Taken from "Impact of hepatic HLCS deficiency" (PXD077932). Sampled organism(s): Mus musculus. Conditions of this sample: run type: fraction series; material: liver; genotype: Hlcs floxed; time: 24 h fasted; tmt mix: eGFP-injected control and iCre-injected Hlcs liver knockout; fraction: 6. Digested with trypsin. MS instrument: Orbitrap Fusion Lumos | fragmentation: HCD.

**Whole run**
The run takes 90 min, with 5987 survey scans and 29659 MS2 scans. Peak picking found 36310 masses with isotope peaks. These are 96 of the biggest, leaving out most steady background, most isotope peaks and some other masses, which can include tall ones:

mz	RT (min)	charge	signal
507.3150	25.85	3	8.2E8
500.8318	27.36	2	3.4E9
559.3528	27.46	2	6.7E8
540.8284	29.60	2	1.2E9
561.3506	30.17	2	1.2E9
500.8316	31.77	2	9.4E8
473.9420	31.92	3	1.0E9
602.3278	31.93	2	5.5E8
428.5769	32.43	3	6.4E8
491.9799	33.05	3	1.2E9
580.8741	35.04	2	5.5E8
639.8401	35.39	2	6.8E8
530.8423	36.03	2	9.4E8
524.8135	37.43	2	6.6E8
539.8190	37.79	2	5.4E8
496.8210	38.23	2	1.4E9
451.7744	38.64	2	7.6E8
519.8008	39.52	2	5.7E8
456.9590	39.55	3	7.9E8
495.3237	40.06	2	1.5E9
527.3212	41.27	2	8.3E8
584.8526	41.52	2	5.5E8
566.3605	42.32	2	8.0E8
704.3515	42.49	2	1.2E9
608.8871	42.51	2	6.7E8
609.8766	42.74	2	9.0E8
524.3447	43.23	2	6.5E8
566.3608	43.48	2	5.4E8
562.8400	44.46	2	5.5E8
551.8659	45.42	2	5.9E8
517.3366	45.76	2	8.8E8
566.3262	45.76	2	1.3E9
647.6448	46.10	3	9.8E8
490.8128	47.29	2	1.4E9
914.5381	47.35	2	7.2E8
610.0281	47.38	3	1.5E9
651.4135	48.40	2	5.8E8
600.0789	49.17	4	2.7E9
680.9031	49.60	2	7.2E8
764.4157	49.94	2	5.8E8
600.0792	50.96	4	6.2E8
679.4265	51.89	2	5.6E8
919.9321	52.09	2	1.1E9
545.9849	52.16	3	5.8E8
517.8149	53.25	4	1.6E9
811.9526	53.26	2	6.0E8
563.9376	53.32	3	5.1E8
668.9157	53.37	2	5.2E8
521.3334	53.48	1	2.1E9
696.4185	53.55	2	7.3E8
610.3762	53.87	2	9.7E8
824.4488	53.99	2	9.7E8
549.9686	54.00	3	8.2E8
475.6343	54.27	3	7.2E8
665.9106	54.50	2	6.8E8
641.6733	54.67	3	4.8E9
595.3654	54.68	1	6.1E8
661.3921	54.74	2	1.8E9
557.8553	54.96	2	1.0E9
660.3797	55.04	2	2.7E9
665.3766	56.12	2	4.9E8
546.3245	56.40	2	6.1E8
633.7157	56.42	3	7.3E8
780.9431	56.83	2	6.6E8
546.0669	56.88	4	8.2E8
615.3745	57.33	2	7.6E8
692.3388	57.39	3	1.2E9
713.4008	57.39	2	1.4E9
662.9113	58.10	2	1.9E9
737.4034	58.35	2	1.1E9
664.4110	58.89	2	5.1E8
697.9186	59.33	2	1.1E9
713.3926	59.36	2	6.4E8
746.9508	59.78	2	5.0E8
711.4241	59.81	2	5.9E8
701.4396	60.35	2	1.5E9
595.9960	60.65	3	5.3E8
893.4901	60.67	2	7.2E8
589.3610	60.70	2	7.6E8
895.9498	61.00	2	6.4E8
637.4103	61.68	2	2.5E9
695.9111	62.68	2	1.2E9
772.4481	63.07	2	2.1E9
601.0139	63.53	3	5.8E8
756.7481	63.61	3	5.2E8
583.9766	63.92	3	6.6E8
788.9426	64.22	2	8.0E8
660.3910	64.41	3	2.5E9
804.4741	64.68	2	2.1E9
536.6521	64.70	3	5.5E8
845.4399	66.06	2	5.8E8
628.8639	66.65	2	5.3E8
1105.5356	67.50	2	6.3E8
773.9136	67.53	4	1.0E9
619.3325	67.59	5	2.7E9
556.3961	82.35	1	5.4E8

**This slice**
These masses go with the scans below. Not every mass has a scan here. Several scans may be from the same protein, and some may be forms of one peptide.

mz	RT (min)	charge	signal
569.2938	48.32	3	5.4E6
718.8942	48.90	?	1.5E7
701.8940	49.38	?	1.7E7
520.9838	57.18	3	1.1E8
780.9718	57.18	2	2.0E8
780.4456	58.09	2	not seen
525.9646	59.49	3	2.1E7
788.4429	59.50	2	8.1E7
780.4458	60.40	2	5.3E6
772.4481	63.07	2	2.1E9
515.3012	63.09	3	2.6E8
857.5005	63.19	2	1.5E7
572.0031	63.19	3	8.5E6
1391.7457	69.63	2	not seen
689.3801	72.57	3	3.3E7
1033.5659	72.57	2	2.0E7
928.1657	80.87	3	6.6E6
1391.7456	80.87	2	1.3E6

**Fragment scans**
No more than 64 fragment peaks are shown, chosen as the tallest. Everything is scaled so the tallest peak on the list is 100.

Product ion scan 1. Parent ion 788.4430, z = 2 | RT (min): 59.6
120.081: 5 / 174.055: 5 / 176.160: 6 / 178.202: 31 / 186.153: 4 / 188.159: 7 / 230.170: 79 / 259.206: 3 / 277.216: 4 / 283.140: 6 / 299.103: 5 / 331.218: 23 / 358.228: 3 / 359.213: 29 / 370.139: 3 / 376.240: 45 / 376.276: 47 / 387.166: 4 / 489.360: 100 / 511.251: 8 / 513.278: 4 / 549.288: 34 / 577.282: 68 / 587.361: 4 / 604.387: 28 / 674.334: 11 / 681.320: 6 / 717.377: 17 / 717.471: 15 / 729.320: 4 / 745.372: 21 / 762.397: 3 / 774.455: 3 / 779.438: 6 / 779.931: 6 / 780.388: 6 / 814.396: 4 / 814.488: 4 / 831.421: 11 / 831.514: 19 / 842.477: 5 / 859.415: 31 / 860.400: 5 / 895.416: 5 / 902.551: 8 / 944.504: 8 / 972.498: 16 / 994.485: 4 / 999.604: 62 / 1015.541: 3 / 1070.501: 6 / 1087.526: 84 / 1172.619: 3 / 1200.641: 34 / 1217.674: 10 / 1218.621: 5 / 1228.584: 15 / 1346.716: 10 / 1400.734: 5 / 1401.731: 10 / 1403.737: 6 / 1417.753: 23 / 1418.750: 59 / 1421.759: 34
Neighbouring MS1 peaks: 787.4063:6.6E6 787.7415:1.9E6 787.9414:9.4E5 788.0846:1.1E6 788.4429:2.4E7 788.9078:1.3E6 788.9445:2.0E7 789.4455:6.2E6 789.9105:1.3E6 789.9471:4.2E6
Peak annotations:
230.17	whole tag
283.14	internal PAN
331.22	a1
359.21	b1
376.28	y1
387.17	internal W(diox)PA
489.36	y2
511.25	internal PANLD
549.29	a2
577.28	b2
587.36	y3-NH3
604.39	y3
674.33	b3
717.38	a4
717.47	y4
745.37	b4
779.44	precursor-H2O^2
779.93	precursor-NH3^2
814.49	y5-NH3
831.42	a5
831.51	y5
859.42	b5
902.55	y6
944.50	a6
972.50	b6
999.60	y7
1070.50	b7-NH3
1087.53	b7
1200.64	y8-NH3
1217.67	y8
Best match: (tmt)-EW(diox)PANLDLK(tmt)
Certainty: 0.90
From: Carbamoyl-phosphate synthase [ammonia], mitochondrial (Cps1, Q8C196)

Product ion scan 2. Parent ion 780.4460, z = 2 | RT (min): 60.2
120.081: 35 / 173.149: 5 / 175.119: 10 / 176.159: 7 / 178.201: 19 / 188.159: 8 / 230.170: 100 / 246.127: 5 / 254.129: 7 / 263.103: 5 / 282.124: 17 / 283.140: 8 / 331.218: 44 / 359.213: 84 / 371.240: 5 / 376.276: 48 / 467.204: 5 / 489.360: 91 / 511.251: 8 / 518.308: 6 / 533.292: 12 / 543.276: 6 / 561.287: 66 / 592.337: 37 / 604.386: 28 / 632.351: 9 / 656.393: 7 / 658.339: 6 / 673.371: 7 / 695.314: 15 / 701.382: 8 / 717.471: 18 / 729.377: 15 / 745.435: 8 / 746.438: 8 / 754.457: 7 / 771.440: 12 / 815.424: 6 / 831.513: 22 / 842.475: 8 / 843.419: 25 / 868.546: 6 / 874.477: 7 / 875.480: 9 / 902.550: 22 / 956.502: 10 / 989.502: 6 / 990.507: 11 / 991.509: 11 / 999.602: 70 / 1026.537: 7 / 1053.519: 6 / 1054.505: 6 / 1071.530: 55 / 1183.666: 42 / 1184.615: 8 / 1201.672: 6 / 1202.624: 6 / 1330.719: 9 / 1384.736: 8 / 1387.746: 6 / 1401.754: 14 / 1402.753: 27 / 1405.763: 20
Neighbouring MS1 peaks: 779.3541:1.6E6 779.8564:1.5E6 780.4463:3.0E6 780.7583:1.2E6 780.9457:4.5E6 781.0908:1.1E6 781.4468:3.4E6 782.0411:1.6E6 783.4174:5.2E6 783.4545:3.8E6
Against scan 1, the neutral mass is about 15.99 Da lighter. The peaks in common include that scan's b1, y1, y2, y3, y4, y5, y6 and y7. Moved by the same mass: that scan's b2 to 561.29, b3 to 658.34, b4 to 729.38, b5 to 843.42, b6 to 956.50.
Peak annotations:
230.17	whole tag
283.14	internal PAN
331.22	a1
359.21	b1
376.28	y1
489.36	y2
511.25	internal PANLD
533.29	a2
543.28	b2-H2O
561.29	b2
592.34	y8-H2O^2
604.39	y3
658.34	b3
701.38	a4
717.47	y4
729.38	b4
771.44	precursor-H2O^2
815.42	a5
831.51	y5
843.42	b5
902.55	y6
956.50	b6
999.60	y7
1053.52	b7-H2O
1054.51	b7-NH3
1071.53	b7
1183.67	y8-H2O
1184.62	b8
1201.67	y8
Best match: (tmt)-EW(ox)PANLDLK(tmt)
Certainty: 0.90
From: Carbamoyl-phosphate synthase [ammonia], mitochondrial (Cps1, Q8C196)

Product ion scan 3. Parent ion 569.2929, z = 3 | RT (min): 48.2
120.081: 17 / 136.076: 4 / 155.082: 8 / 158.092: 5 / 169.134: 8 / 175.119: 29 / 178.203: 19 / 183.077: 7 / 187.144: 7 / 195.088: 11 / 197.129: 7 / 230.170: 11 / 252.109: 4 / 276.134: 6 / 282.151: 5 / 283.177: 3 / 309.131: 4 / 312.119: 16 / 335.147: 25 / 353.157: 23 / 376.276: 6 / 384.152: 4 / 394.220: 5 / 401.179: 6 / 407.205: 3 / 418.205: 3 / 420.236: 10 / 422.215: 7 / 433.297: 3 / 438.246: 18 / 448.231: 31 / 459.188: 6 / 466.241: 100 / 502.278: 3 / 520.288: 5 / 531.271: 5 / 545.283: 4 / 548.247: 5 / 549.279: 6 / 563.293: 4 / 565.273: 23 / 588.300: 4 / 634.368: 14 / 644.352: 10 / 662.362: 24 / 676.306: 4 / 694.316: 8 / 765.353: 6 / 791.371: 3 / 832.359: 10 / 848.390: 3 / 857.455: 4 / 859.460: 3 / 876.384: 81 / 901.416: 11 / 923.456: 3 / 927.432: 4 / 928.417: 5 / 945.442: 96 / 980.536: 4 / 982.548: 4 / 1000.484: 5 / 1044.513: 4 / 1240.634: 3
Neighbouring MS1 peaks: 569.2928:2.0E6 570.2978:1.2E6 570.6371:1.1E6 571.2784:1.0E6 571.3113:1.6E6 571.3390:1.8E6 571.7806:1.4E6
Peak annotations:
120.08	imm(F)
158.09	y1-NH3
175.12	y1
531.27	b2
588.30	y10^2
644.35	b3
791.37	y7
Best match: (tmt)-WDLDRFHGTSSR
Certainty: 0.90
From: Carbamoyl-phosphate synthase [ammonia], mitochondrial (Cps1, Q8C196)

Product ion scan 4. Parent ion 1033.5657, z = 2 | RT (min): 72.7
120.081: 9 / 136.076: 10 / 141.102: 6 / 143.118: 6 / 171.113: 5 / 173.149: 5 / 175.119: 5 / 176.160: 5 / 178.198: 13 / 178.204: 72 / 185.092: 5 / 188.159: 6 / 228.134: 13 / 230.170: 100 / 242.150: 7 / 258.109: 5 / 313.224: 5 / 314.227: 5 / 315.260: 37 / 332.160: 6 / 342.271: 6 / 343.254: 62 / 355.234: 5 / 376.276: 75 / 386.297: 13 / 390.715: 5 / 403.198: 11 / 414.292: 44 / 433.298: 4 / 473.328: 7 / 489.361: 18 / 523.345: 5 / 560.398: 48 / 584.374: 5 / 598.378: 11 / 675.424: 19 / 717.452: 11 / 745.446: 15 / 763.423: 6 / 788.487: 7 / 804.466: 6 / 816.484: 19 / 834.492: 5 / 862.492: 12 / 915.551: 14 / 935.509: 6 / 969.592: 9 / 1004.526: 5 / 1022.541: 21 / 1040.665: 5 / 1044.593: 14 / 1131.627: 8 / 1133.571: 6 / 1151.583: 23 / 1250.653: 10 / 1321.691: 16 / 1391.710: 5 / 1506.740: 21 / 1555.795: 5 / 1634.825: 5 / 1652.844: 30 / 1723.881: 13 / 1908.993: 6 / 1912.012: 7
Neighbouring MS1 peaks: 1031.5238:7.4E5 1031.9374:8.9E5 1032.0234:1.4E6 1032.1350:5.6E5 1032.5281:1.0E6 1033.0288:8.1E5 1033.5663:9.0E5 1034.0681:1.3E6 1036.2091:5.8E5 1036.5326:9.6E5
Peak annotations:
120.08	imm(F)
143.12	internal AV-CO
171.11	internal AV
185.09	internal PS
230.17	whole tag
315.26	a1
332.16	internal PSF
343.25	b1
376.28	y1
386.30	a2
403.20	internal APSF
414.29	b2
489.36	y2
560.40	y3
598.38	b4
675.42	y4
717.45	a5
745.45	b5
788.49	a6
804.47	y5
816.48	b6
915.55	b7
935.51	y6
1004.53	y7-H2O
1022.54	y7
1044.59	b8
1131.63	b9
1133.57	y8-H2O
1151.58	y8
1250.65	y9
1321.69	y10
1391.71	b11
1506.74	b12
1555.80	y12
1634.83	y13-H2O
1652.84	y13
1723.88	y14
Best match: (tmt)-IAPSFAVESMEDALK(tmt)
Certainty: 0.99
From: Carbamoyl-phosphate synthase [ammonia], mitochondrial (Cps1, Q8C196)

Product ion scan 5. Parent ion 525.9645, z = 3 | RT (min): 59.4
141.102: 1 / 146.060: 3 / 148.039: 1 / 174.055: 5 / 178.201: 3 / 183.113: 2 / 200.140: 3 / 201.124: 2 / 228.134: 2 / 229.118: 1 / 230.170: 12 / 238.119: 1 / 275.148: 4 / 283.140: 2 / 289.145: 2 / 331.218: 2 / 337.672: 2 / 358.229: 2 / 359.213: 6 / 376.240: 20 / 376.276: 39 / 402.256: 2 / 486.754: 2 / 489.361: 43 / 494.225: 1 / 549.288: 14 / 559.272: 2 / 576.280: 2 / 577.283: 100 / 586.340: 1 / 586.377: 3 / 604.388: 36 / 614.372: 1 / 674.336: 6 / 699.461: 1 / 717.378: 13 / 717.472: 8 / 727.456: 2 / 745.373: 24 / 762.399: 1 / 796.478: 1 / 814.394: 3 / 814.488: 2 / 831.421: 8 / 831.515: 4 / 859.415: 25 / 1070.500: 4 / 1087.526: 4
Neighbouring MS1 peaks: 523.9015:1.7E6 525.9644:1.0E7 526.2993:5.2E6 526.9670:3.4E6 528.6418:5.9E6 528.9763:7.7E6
The same neutral mass as scan 1, at another charge and at about the same time. The peaks in common include that scan's b4, b5, b7, y1, y2, y3, y4 and y5.
Peak annotations:
200.14	internal NL-CO
201.12	internal LD-CO
228.13	internal NL
229.12	internal LD
230.17	whole tag
283.14	internal PAN
331.22	a1
359.21	b1
376.28	y1
489.36	y2
549.29	a2
559.27	b2-H2O
577.28	b2
586.38	y3-H2O
604.39	y3
674.34	b3
699.46	y4-H2O
717.38	a4
717.47	y4
745.37	b4
814.49	y5-NH3
831.42	a5
831.52	y5
859.42	b5
1070.50	b7-NH3
1087.53	b7
Best match: (tmt)-EW(diox)PANLDLK(tmt)
Certainty: 0.90
From: Carbamoyl-phosphate synthase [ammonia], mitochondrial (Cps1, Q8C196)

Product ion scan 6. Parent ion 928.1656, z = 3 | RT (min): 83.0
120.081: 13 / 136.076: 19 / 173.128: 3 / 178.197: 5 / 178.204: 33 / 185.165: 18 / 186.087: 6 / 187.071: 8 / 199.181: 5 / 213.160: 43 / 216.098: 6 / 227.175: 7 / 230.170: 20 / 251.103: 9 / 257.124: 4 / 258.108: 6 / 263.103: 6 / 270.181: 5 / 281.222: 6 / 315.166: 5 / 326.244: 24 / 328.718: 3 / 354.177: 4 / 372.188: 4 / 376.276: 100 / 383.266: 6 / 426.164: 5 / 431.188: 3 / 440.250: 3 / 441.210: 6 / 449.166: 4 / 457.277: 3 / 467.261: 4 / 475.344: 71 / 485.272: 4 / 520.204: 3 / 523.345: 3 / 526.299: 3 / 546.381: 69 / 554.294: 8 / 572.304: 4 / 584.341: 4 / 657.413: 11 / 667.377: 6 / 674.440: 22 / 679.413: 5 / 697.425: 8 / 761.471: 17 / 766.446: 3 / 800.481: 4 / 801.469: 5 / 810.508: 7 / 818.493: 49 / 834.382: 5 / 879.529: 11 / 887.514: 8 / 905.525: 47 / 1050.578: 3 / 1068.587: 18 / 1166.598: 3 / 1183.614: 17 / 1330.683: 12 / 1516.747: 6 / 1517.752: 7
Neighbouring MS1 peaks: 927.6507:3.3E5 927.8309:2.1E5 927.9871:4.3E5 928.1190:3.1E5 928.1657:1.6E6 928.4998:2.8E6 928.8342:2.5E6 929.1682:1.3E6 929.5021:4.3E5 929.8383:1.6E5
Peak annotations:
120.08	imm(F)
136.08	imm(Y)
185.17	a2
186.09	internal GQ
187.07	internal GE
199.18	internal LI-CO
213.16	b2
216.10	internal SQ
227.18	internal LI
230.17	whole tag
251.10	internal YS
257.12	internal GQA
258.11	internal AGE
263.10	internal FD
315.17	internal LGSG
326.24	b3
376.28	y1
426.16	internal FDY
449.17	internal GEFD
475.34	y2
546.38	y3
657.41	y4-NH3
674.44	y4
679.41	b8-H2O
697.43	b8
761.47	y5
800.48	y6-H2O
801.47	y6-NH3
810.51	b9
818.49	y6
879.53	b10-H2O
887.51	y7-H2O
905.53	y7
1050.58	y8-H2O
1068.59	y8
1166.60	y9-NH3
1183.61	y9
1330.68	y10
1516.75	y12
1517.75	y12 iso1
Best match: VLILGSGGLSIGQAGEFDYSGSQAVK(tmt)
Certainty: 0.99
From: Carbamoyl-phosphate synthase [ammonia], mitochondrial (Cps1, Q8C196)

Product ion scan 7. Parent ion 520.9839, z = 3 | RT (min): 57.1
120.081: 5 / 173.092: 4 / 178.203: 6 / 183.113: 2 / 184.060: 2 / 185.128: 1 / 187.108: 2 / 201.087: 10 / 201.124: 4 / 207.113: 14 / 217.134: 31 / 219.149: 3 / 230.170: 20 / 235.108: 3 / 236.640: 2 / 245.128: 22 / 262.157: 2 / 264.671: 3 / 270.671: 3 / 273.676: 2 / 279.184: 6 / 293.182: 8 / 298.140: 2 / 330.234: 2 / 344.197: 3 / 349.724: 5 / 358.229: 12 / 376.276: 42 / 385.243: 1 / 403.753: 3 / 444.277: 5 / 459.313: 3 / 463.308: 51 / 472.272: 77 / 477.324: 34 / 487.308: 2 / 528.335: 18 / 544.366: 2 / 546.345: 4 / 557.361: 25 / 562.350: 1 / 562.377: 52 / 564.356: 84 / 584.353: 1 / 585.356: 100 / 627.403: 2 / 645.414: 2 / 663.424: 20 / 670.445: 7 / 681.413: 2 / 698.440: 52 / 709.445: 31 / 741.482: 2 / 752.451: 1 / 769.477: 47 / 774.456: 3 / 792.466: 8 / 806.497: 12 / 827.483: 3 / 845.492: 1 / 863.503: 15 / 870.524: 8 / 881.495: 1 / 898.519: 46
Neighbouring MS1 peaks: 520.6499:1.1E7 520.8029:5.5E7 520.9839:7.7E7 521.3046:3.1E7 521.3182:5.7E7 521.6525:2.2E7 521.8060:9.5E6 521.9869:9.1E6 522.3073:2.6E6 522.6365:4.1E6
Peak annotations:
173.09	internal AE-CO
185.13	internal IA
187.11	internal VS
201.09	internal AE
230.17	whole tag
273.68	y3-H2O^2
330.23	a1
358.23	b1
376.28	y1
444.28	a2
459.31	y2-H2O
472.27	b2
477.32	y2
546.35	y3-H2O
557.36	a3
564.36	y3
585.36	b3
645.41	y4-H2O
663.42	y4
670.45	a4
681.41	b4-NH3
698.44	b4
741.48	a5
752.45	b5-NH3
769.48	b5
774.46	y5-H2O
792.47	y5
845.49	y6-H2O
863.50	y6
870.52	a6
881.50	b6-NH3
898.52	b6
Best match: (tmt)-QNLIAEVSTK(tmt)
Certainty: 0.99
From: Carbamoyl-phosphate synthase [ammonia], mitochondrial (Cps1, Q8C196)

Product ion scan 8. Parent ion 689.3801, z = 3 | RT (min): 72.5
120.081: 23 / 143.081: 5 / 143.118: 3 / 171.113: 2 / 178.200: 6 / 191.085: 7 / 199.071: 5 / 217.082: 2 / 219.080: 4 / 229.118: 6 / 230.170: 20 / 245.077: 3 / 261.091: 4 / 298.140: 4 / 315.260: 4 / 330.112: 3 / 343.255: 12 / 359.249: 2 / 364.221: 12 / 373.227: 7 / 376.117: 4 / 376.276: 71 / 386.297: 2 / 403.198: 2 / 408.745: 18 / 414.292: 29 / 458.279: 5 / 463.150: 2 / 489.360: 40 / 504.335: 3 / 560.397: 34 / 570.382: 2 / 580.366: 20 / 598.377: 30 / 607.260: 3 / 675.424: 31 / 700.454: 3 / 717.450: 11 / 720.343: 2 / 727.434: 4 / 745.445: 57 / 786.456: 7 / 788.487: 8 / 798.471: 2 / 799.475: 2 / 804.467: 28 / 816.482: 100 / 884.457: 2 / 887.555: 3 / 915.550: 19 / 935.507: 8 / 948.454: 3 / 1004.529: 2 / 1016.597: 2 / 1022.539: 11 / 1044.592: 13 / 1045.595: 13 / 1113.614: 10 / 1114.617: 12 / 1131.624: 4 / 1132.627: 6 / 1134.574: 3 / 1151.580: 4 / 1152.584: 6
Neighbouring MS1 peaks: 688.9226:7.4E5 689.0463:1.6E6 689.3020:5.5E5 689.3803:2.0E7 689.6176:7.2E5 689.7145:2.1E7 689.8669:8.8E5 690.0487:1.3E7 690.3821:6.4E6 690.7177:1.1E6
Same neutral mass as scan 4, in a different charge state and at about the same time. Shared peaks include scan 4's y1, y2, y3, y4, y5, y6, y7 and y8.
Peak annotations:
120.08	imm(F)
143.12	internal AV-CO
171.11	internal AV
191.09	internal SM-CO
199.07	internal ES-H2O
217.08	internal ES
219.08	internal SM
229.12	internal VE
230.17	whole tag
245.08	internal ED
261.09	internal ME
315.26	a1
343.26	b1
359.25	y1-NH3
376.12	internal MED
376.28	y1
386.30	a2
403.20	internal APSF
414.29	b2
463.15	internal SMED
489.36	y2
560.40	y3
570.38	a4
580.37	b4-H2O
598.38	b4
675.42	y4
717.45	a5
727.43	b5-H2O
745.45	b5
786.46	y5-H2O
788.49	a6
798.47	b6-H2O
804.47	y5
816.48	b6
887.56	a7
915.55	b7
935.51	y6
1004.53	y7-H2O
1016.60	a8
1022.54	y7
1044.59	b8
1045.60	b8 iso1
1113.61	b9-H2O
1114.62	b9-H2O iso1
1131.62	b9
1132.63	b9 iso1
1151.58	y8
1152.58	y8 iso1
Best match: (tmt)-IAPSFAVESMEDALK(tmt)
Certainty: 0.99
From: Carbamoyl-phosphate synthase [ammonia], mitochondrial (Cps1, Q8C196)

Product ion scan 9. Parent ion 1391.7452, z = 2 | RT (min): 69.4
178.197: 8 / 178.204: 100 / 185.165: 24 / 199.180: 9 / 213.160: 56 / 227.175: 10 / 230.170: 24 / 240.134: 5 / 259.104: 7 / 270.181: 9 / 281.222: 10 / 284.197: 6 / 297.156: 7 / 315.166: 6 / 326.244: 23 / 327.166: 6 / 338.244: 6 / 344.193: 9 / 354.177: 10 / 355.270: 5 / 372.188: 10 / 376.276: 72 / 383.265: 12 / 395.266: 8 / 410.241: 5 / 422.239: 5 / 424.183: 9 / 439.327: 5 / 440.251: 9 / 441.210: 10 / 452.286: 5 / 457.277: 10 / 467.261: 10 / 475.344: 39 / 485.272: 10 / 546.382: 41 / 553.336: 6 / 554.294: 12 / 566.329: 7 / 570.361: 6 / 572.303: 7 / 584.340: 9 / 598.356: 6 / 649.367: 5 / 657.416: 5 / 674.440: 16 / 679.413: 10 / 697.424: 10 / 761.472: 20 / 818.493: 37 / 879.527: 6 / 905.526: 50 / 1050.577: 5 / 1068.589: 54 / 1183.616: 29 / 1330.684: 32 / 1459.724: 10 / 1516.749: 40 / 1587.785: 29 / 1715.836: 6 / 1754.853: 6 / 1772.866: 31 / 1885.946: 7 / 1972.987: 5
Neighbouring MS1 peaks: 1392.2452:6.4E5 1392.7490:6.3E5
The same neutral mass as scan 6, at another charge, but 14 min earlier. The peaks in common include that scan's y4, y5, y6, y7, y8, y9, y10 and y12.
Peak annotations:
185.17	a2
199.18	internal LI-CO
213.16	b2
227.18	internal LI
230.17	whole tag
259.10	internal GSGG
284.20	internal ILG
315.17	internal LGSG
326.24	b3
376.28	y1
439.33	b4
475.34	y2
546.38	y3
657.42	y4-NH3
674.44	y4
679.41	b8-H2O
697.42	b8
761.47	y5
818.49	y6
879.53	b10-H2O
905.53	y7
1050.58	y8-H2O
1068.59	y8
1183.62	y9
1330.68	y10
1459.72	y11
1516.75	y12
1587.79	y13
1715.84	y14
1754.85	y15-H2O
1772.87	y15
1885.95	y16
1972.99	y17
Best match: VLILGSGGLSIGQAGEFDYSGSQAVK(tmt)
Certainty: 0.99
From: Carbamoyl-phosphate synthase [ammonia], mitochondrial (Cps1, Q8C196)

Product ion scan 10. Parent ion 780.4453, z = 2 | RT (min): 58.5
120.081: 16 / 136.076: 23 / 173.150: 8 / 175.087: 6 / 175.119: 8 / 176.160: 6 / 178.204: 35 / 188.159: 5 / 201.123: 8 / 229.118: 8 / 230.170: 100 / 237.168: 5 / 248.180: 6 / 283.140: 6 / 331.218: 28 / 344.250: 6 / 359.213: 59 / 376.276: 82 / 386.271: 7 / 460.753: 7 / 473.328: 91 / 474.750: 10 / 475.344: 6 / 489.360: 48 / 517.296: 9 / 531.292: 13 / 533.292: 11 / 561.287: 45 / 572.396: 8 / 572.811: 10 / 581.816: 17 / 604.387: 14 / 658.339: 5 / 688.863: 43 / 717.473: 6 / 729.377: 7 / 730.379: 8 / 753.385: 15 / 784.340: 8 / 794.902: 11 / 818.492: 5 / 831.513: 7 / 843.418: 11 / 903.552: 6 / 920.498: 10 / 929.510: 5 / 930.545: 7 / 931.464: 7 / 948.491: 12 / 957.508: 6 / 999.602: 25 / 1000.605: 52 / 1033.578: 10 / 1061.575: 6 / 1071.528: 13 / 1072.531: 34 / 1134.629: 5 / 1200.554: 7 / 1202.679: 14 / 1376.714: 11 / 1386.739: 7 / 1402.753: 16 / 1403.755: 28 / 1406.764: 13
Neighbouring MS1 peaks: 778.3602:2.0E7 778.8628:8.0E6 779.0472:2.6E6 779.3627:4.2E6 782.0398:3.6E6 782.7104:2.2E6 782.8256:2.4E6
The same precursor as scan 2, but 2 min earlier. Shared peaks include that scan's b5, b7, y1, y2, y3, y4, y5 and y7.
Peak annotations:
230.17	whole tag
283.14	internal PAN
331.22	a1
359.21	b1
376.28	y1
489.36	y2
533.29	a2
561.29	b2
604.39	y3
658.34	b3
717.47	y4
729.38	b4
831.51	y5
843.42	b5
999.60	y7
1071.53	b7
Best match: (tmt)-EW(ox)PANLDLK(tmt)
Certainty: 0.90
From: Carbamoyl-phosphate synthase [ammonia], mitochondrial (Cps1, Q8C196)

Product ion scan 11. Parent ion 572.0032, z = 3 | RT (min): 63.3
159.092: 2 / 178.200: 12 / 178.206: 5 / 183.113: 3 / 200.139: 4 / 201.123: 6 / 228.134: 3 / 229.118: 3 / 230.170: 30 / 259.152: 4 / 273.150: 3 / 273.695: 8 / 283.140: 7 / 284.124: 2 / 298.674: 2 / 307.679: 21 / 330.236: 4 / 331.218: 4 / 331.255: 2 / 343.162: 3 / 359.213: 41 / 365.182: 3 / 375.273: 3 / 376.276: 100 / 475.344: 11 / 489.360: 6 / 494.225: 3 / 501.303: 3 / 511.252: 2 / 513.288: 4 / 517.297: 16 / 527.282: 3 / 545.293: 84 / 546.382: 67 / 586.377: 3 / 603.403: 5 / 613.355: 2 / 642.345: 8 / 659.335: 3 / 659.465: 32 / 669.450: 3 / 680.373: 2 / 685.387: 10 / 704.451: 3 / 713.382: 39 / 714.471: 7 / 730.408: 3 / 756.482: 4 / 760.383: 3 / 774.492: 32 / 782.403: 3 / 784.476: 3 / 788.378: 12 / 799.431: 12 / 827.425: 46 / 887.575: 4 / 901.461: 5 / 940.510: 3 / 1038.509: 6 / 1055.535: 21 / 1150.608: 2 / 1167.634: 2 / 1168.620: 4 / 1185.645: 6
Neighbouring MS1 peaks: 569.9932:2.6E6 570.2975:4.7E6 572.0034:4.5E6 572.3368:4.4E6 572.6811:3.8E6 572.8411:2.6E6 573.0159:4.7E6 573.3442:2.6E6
Peak annotations:
159.09	imm(W)
200.14	internal NL-CO
201.12	internal LD-CO
228.13	internal NL
229.12	internal LD
230.17	whole tag
273.70	y2^2
283.14	internal PAN
330.24	y3^2
331.22	a1
343.16	internal NLD
359.21	b1
376.28	y1
511.25	internal PANLD
517.30	a2
527.28	b2-H2O
545.29	b2
546.38	y2
642.35	b3
659.47	y3
685.39	a4
713.38	b4
756.48	y4-H2O
774.49	y4
799.43	a5
827.43	b5
887.58	y5
940.51	b6
1038.51	b7-NH3
1055.54	b7
1150.61	b8-H2O
1168.62	b8
Best match: (tmt)-EWPANLDLK(ac)K(tmt)
Certainty: 0.90
From: Carbamoyl-phosphate synthase [ammonia], mitochondrial (Cps1, Q8C196)

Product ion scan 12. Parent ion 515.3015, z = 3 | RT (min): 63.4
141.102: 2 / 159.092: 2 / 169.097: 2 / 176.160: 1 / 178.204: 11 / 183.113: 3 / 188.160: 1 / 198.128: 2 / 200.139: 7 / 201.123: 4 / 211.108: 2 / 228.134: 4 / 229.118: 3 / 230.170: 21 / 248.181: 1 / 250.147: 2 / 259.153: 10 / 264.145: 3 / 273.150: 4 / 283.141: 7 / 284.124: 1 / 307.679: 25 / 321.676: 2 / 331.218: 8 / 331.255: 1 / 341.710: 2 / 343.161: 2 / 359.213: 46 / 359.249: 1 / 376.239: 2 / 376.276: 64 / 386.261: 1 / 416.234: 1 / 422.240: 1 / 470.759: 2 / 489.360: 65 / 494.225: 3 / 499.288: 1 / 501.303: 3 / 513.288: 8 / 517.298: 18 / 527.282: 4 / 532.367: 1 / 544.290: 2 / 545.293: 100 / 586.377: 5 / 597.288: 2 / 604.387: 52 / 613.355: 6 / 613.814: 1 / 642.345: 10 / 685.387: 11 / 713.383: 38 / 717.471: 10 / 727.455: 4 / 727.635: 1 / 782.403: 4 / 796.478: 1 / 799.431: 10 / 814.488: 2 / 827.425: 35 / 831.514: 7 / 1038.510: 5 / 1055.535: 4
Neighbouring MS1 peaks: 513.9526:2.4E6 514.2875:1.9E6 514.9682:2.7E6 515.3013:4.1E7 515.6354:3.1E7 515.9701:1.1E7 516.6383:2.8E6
Relative to scan 10, this peptide measures about 15.99 Da lighter. Shared peaks include scan 10's b1, y1, y2, y3, y4 and y5. Moved by the same mass: scan 10's b2 to 545.29, b3 to 642.35, b4 to 713.38, b5 to 827.43, b7 to 1055.54.
Peak annotations:
141.10	internal PA-CO
159.09	imm(W)
169.10	internal PA
200.14	internal NL-CO
201.12	internal LD-CO
228.13	internal NL
229.12	internal LD
230.17	whole tag
283.14	internal PAN
331.22	a1
343.16	internal NLD
359.21	b1
359.25	y1-NH3
376.28	y1
489.36	y2
517.30	a2
527.28	b2-H2O
545.29	b2
586.38	y3-H2O
604.39	y3
642.35	b3
685.39	a4
713.38	b4
717.47	y4
799.43	a5
814.49	y5-NH3
827.43	b5
831.51	y5
1038.51	b7-NH3
1055.54	b7
Best match: (tmt)-EWPANLDLK(tmt)
Certainty: 0.99
From: Carbamoyl-phosphate synthase [ammonia], mitochondrial (Cps1, Q8C196)

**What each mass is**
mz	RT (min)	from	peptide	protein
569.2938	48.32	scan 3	(tmt)-WDLDRFHGTSSR	Cps1
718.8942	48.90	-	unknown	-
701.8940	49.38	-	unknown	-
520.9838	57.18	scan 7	(tmt)-QNLIAEVSTK(tmt)	Cps1
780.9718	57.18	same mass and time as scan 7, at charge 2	(tmt)-QNLIAEVSTK(tmt)	Cps1
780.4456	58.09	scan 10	(tmt)-EW(ox)PANLDLK(tmt)	Cps1
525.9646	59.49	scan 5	(tmt)-EW(diox)PANLDLK(tmt)	Cps1
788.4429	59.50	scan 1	(tmt)-EW(diox)PANLDLK(tmt)	Cps1
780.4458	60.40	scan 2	(tmt)-EW(ox)PANLDLK(tmt)	Cps1
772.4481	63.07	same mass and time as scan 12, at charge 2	(tmt)-EWPANLDLK(tmt)	Cps1
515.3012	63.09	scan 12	(tmt)-EWPANLDLK(tmt)	Cps1
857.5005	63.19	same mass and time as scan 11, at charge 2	(tmt)-EWPANLDLK(ac)K(tmt)	Cps1
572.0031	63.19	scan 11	(tmt)-EWPANLDLK(ac)K(tmt)	Cps1
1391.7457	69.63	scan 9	VLILGSGGLSIGQAGEFDYSGSQAVK(tmt)	Cps1
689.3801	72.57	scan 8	(tmt)-IAPSFAVESMEDALK(tmt)	Cps1
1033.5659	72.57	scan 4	(tmt)-IAPSFAVESMEDALK(tmt)	Cps1
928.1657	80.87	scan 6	VLILGSGGLSIGQAGEFDYSGSQAVK(tmt)	Cps1
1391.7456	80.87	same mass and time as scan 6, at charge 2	VLILGSGGLSIGQAGEFDYSGSQAVK(tmt)	Cps1

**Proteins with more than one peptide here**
- Scans 1, 2, 3, 4, 5, 6, 7, 8, 9, 10, 11 and 12: 6 peptides of Carbamoyl-phosphate synthase [ammonia], mitochondrial (Cps1, Q8C196). These scans cover residues 198-207, 425-450, 561-575, 776-787 and 832-841 of its 1500 residues.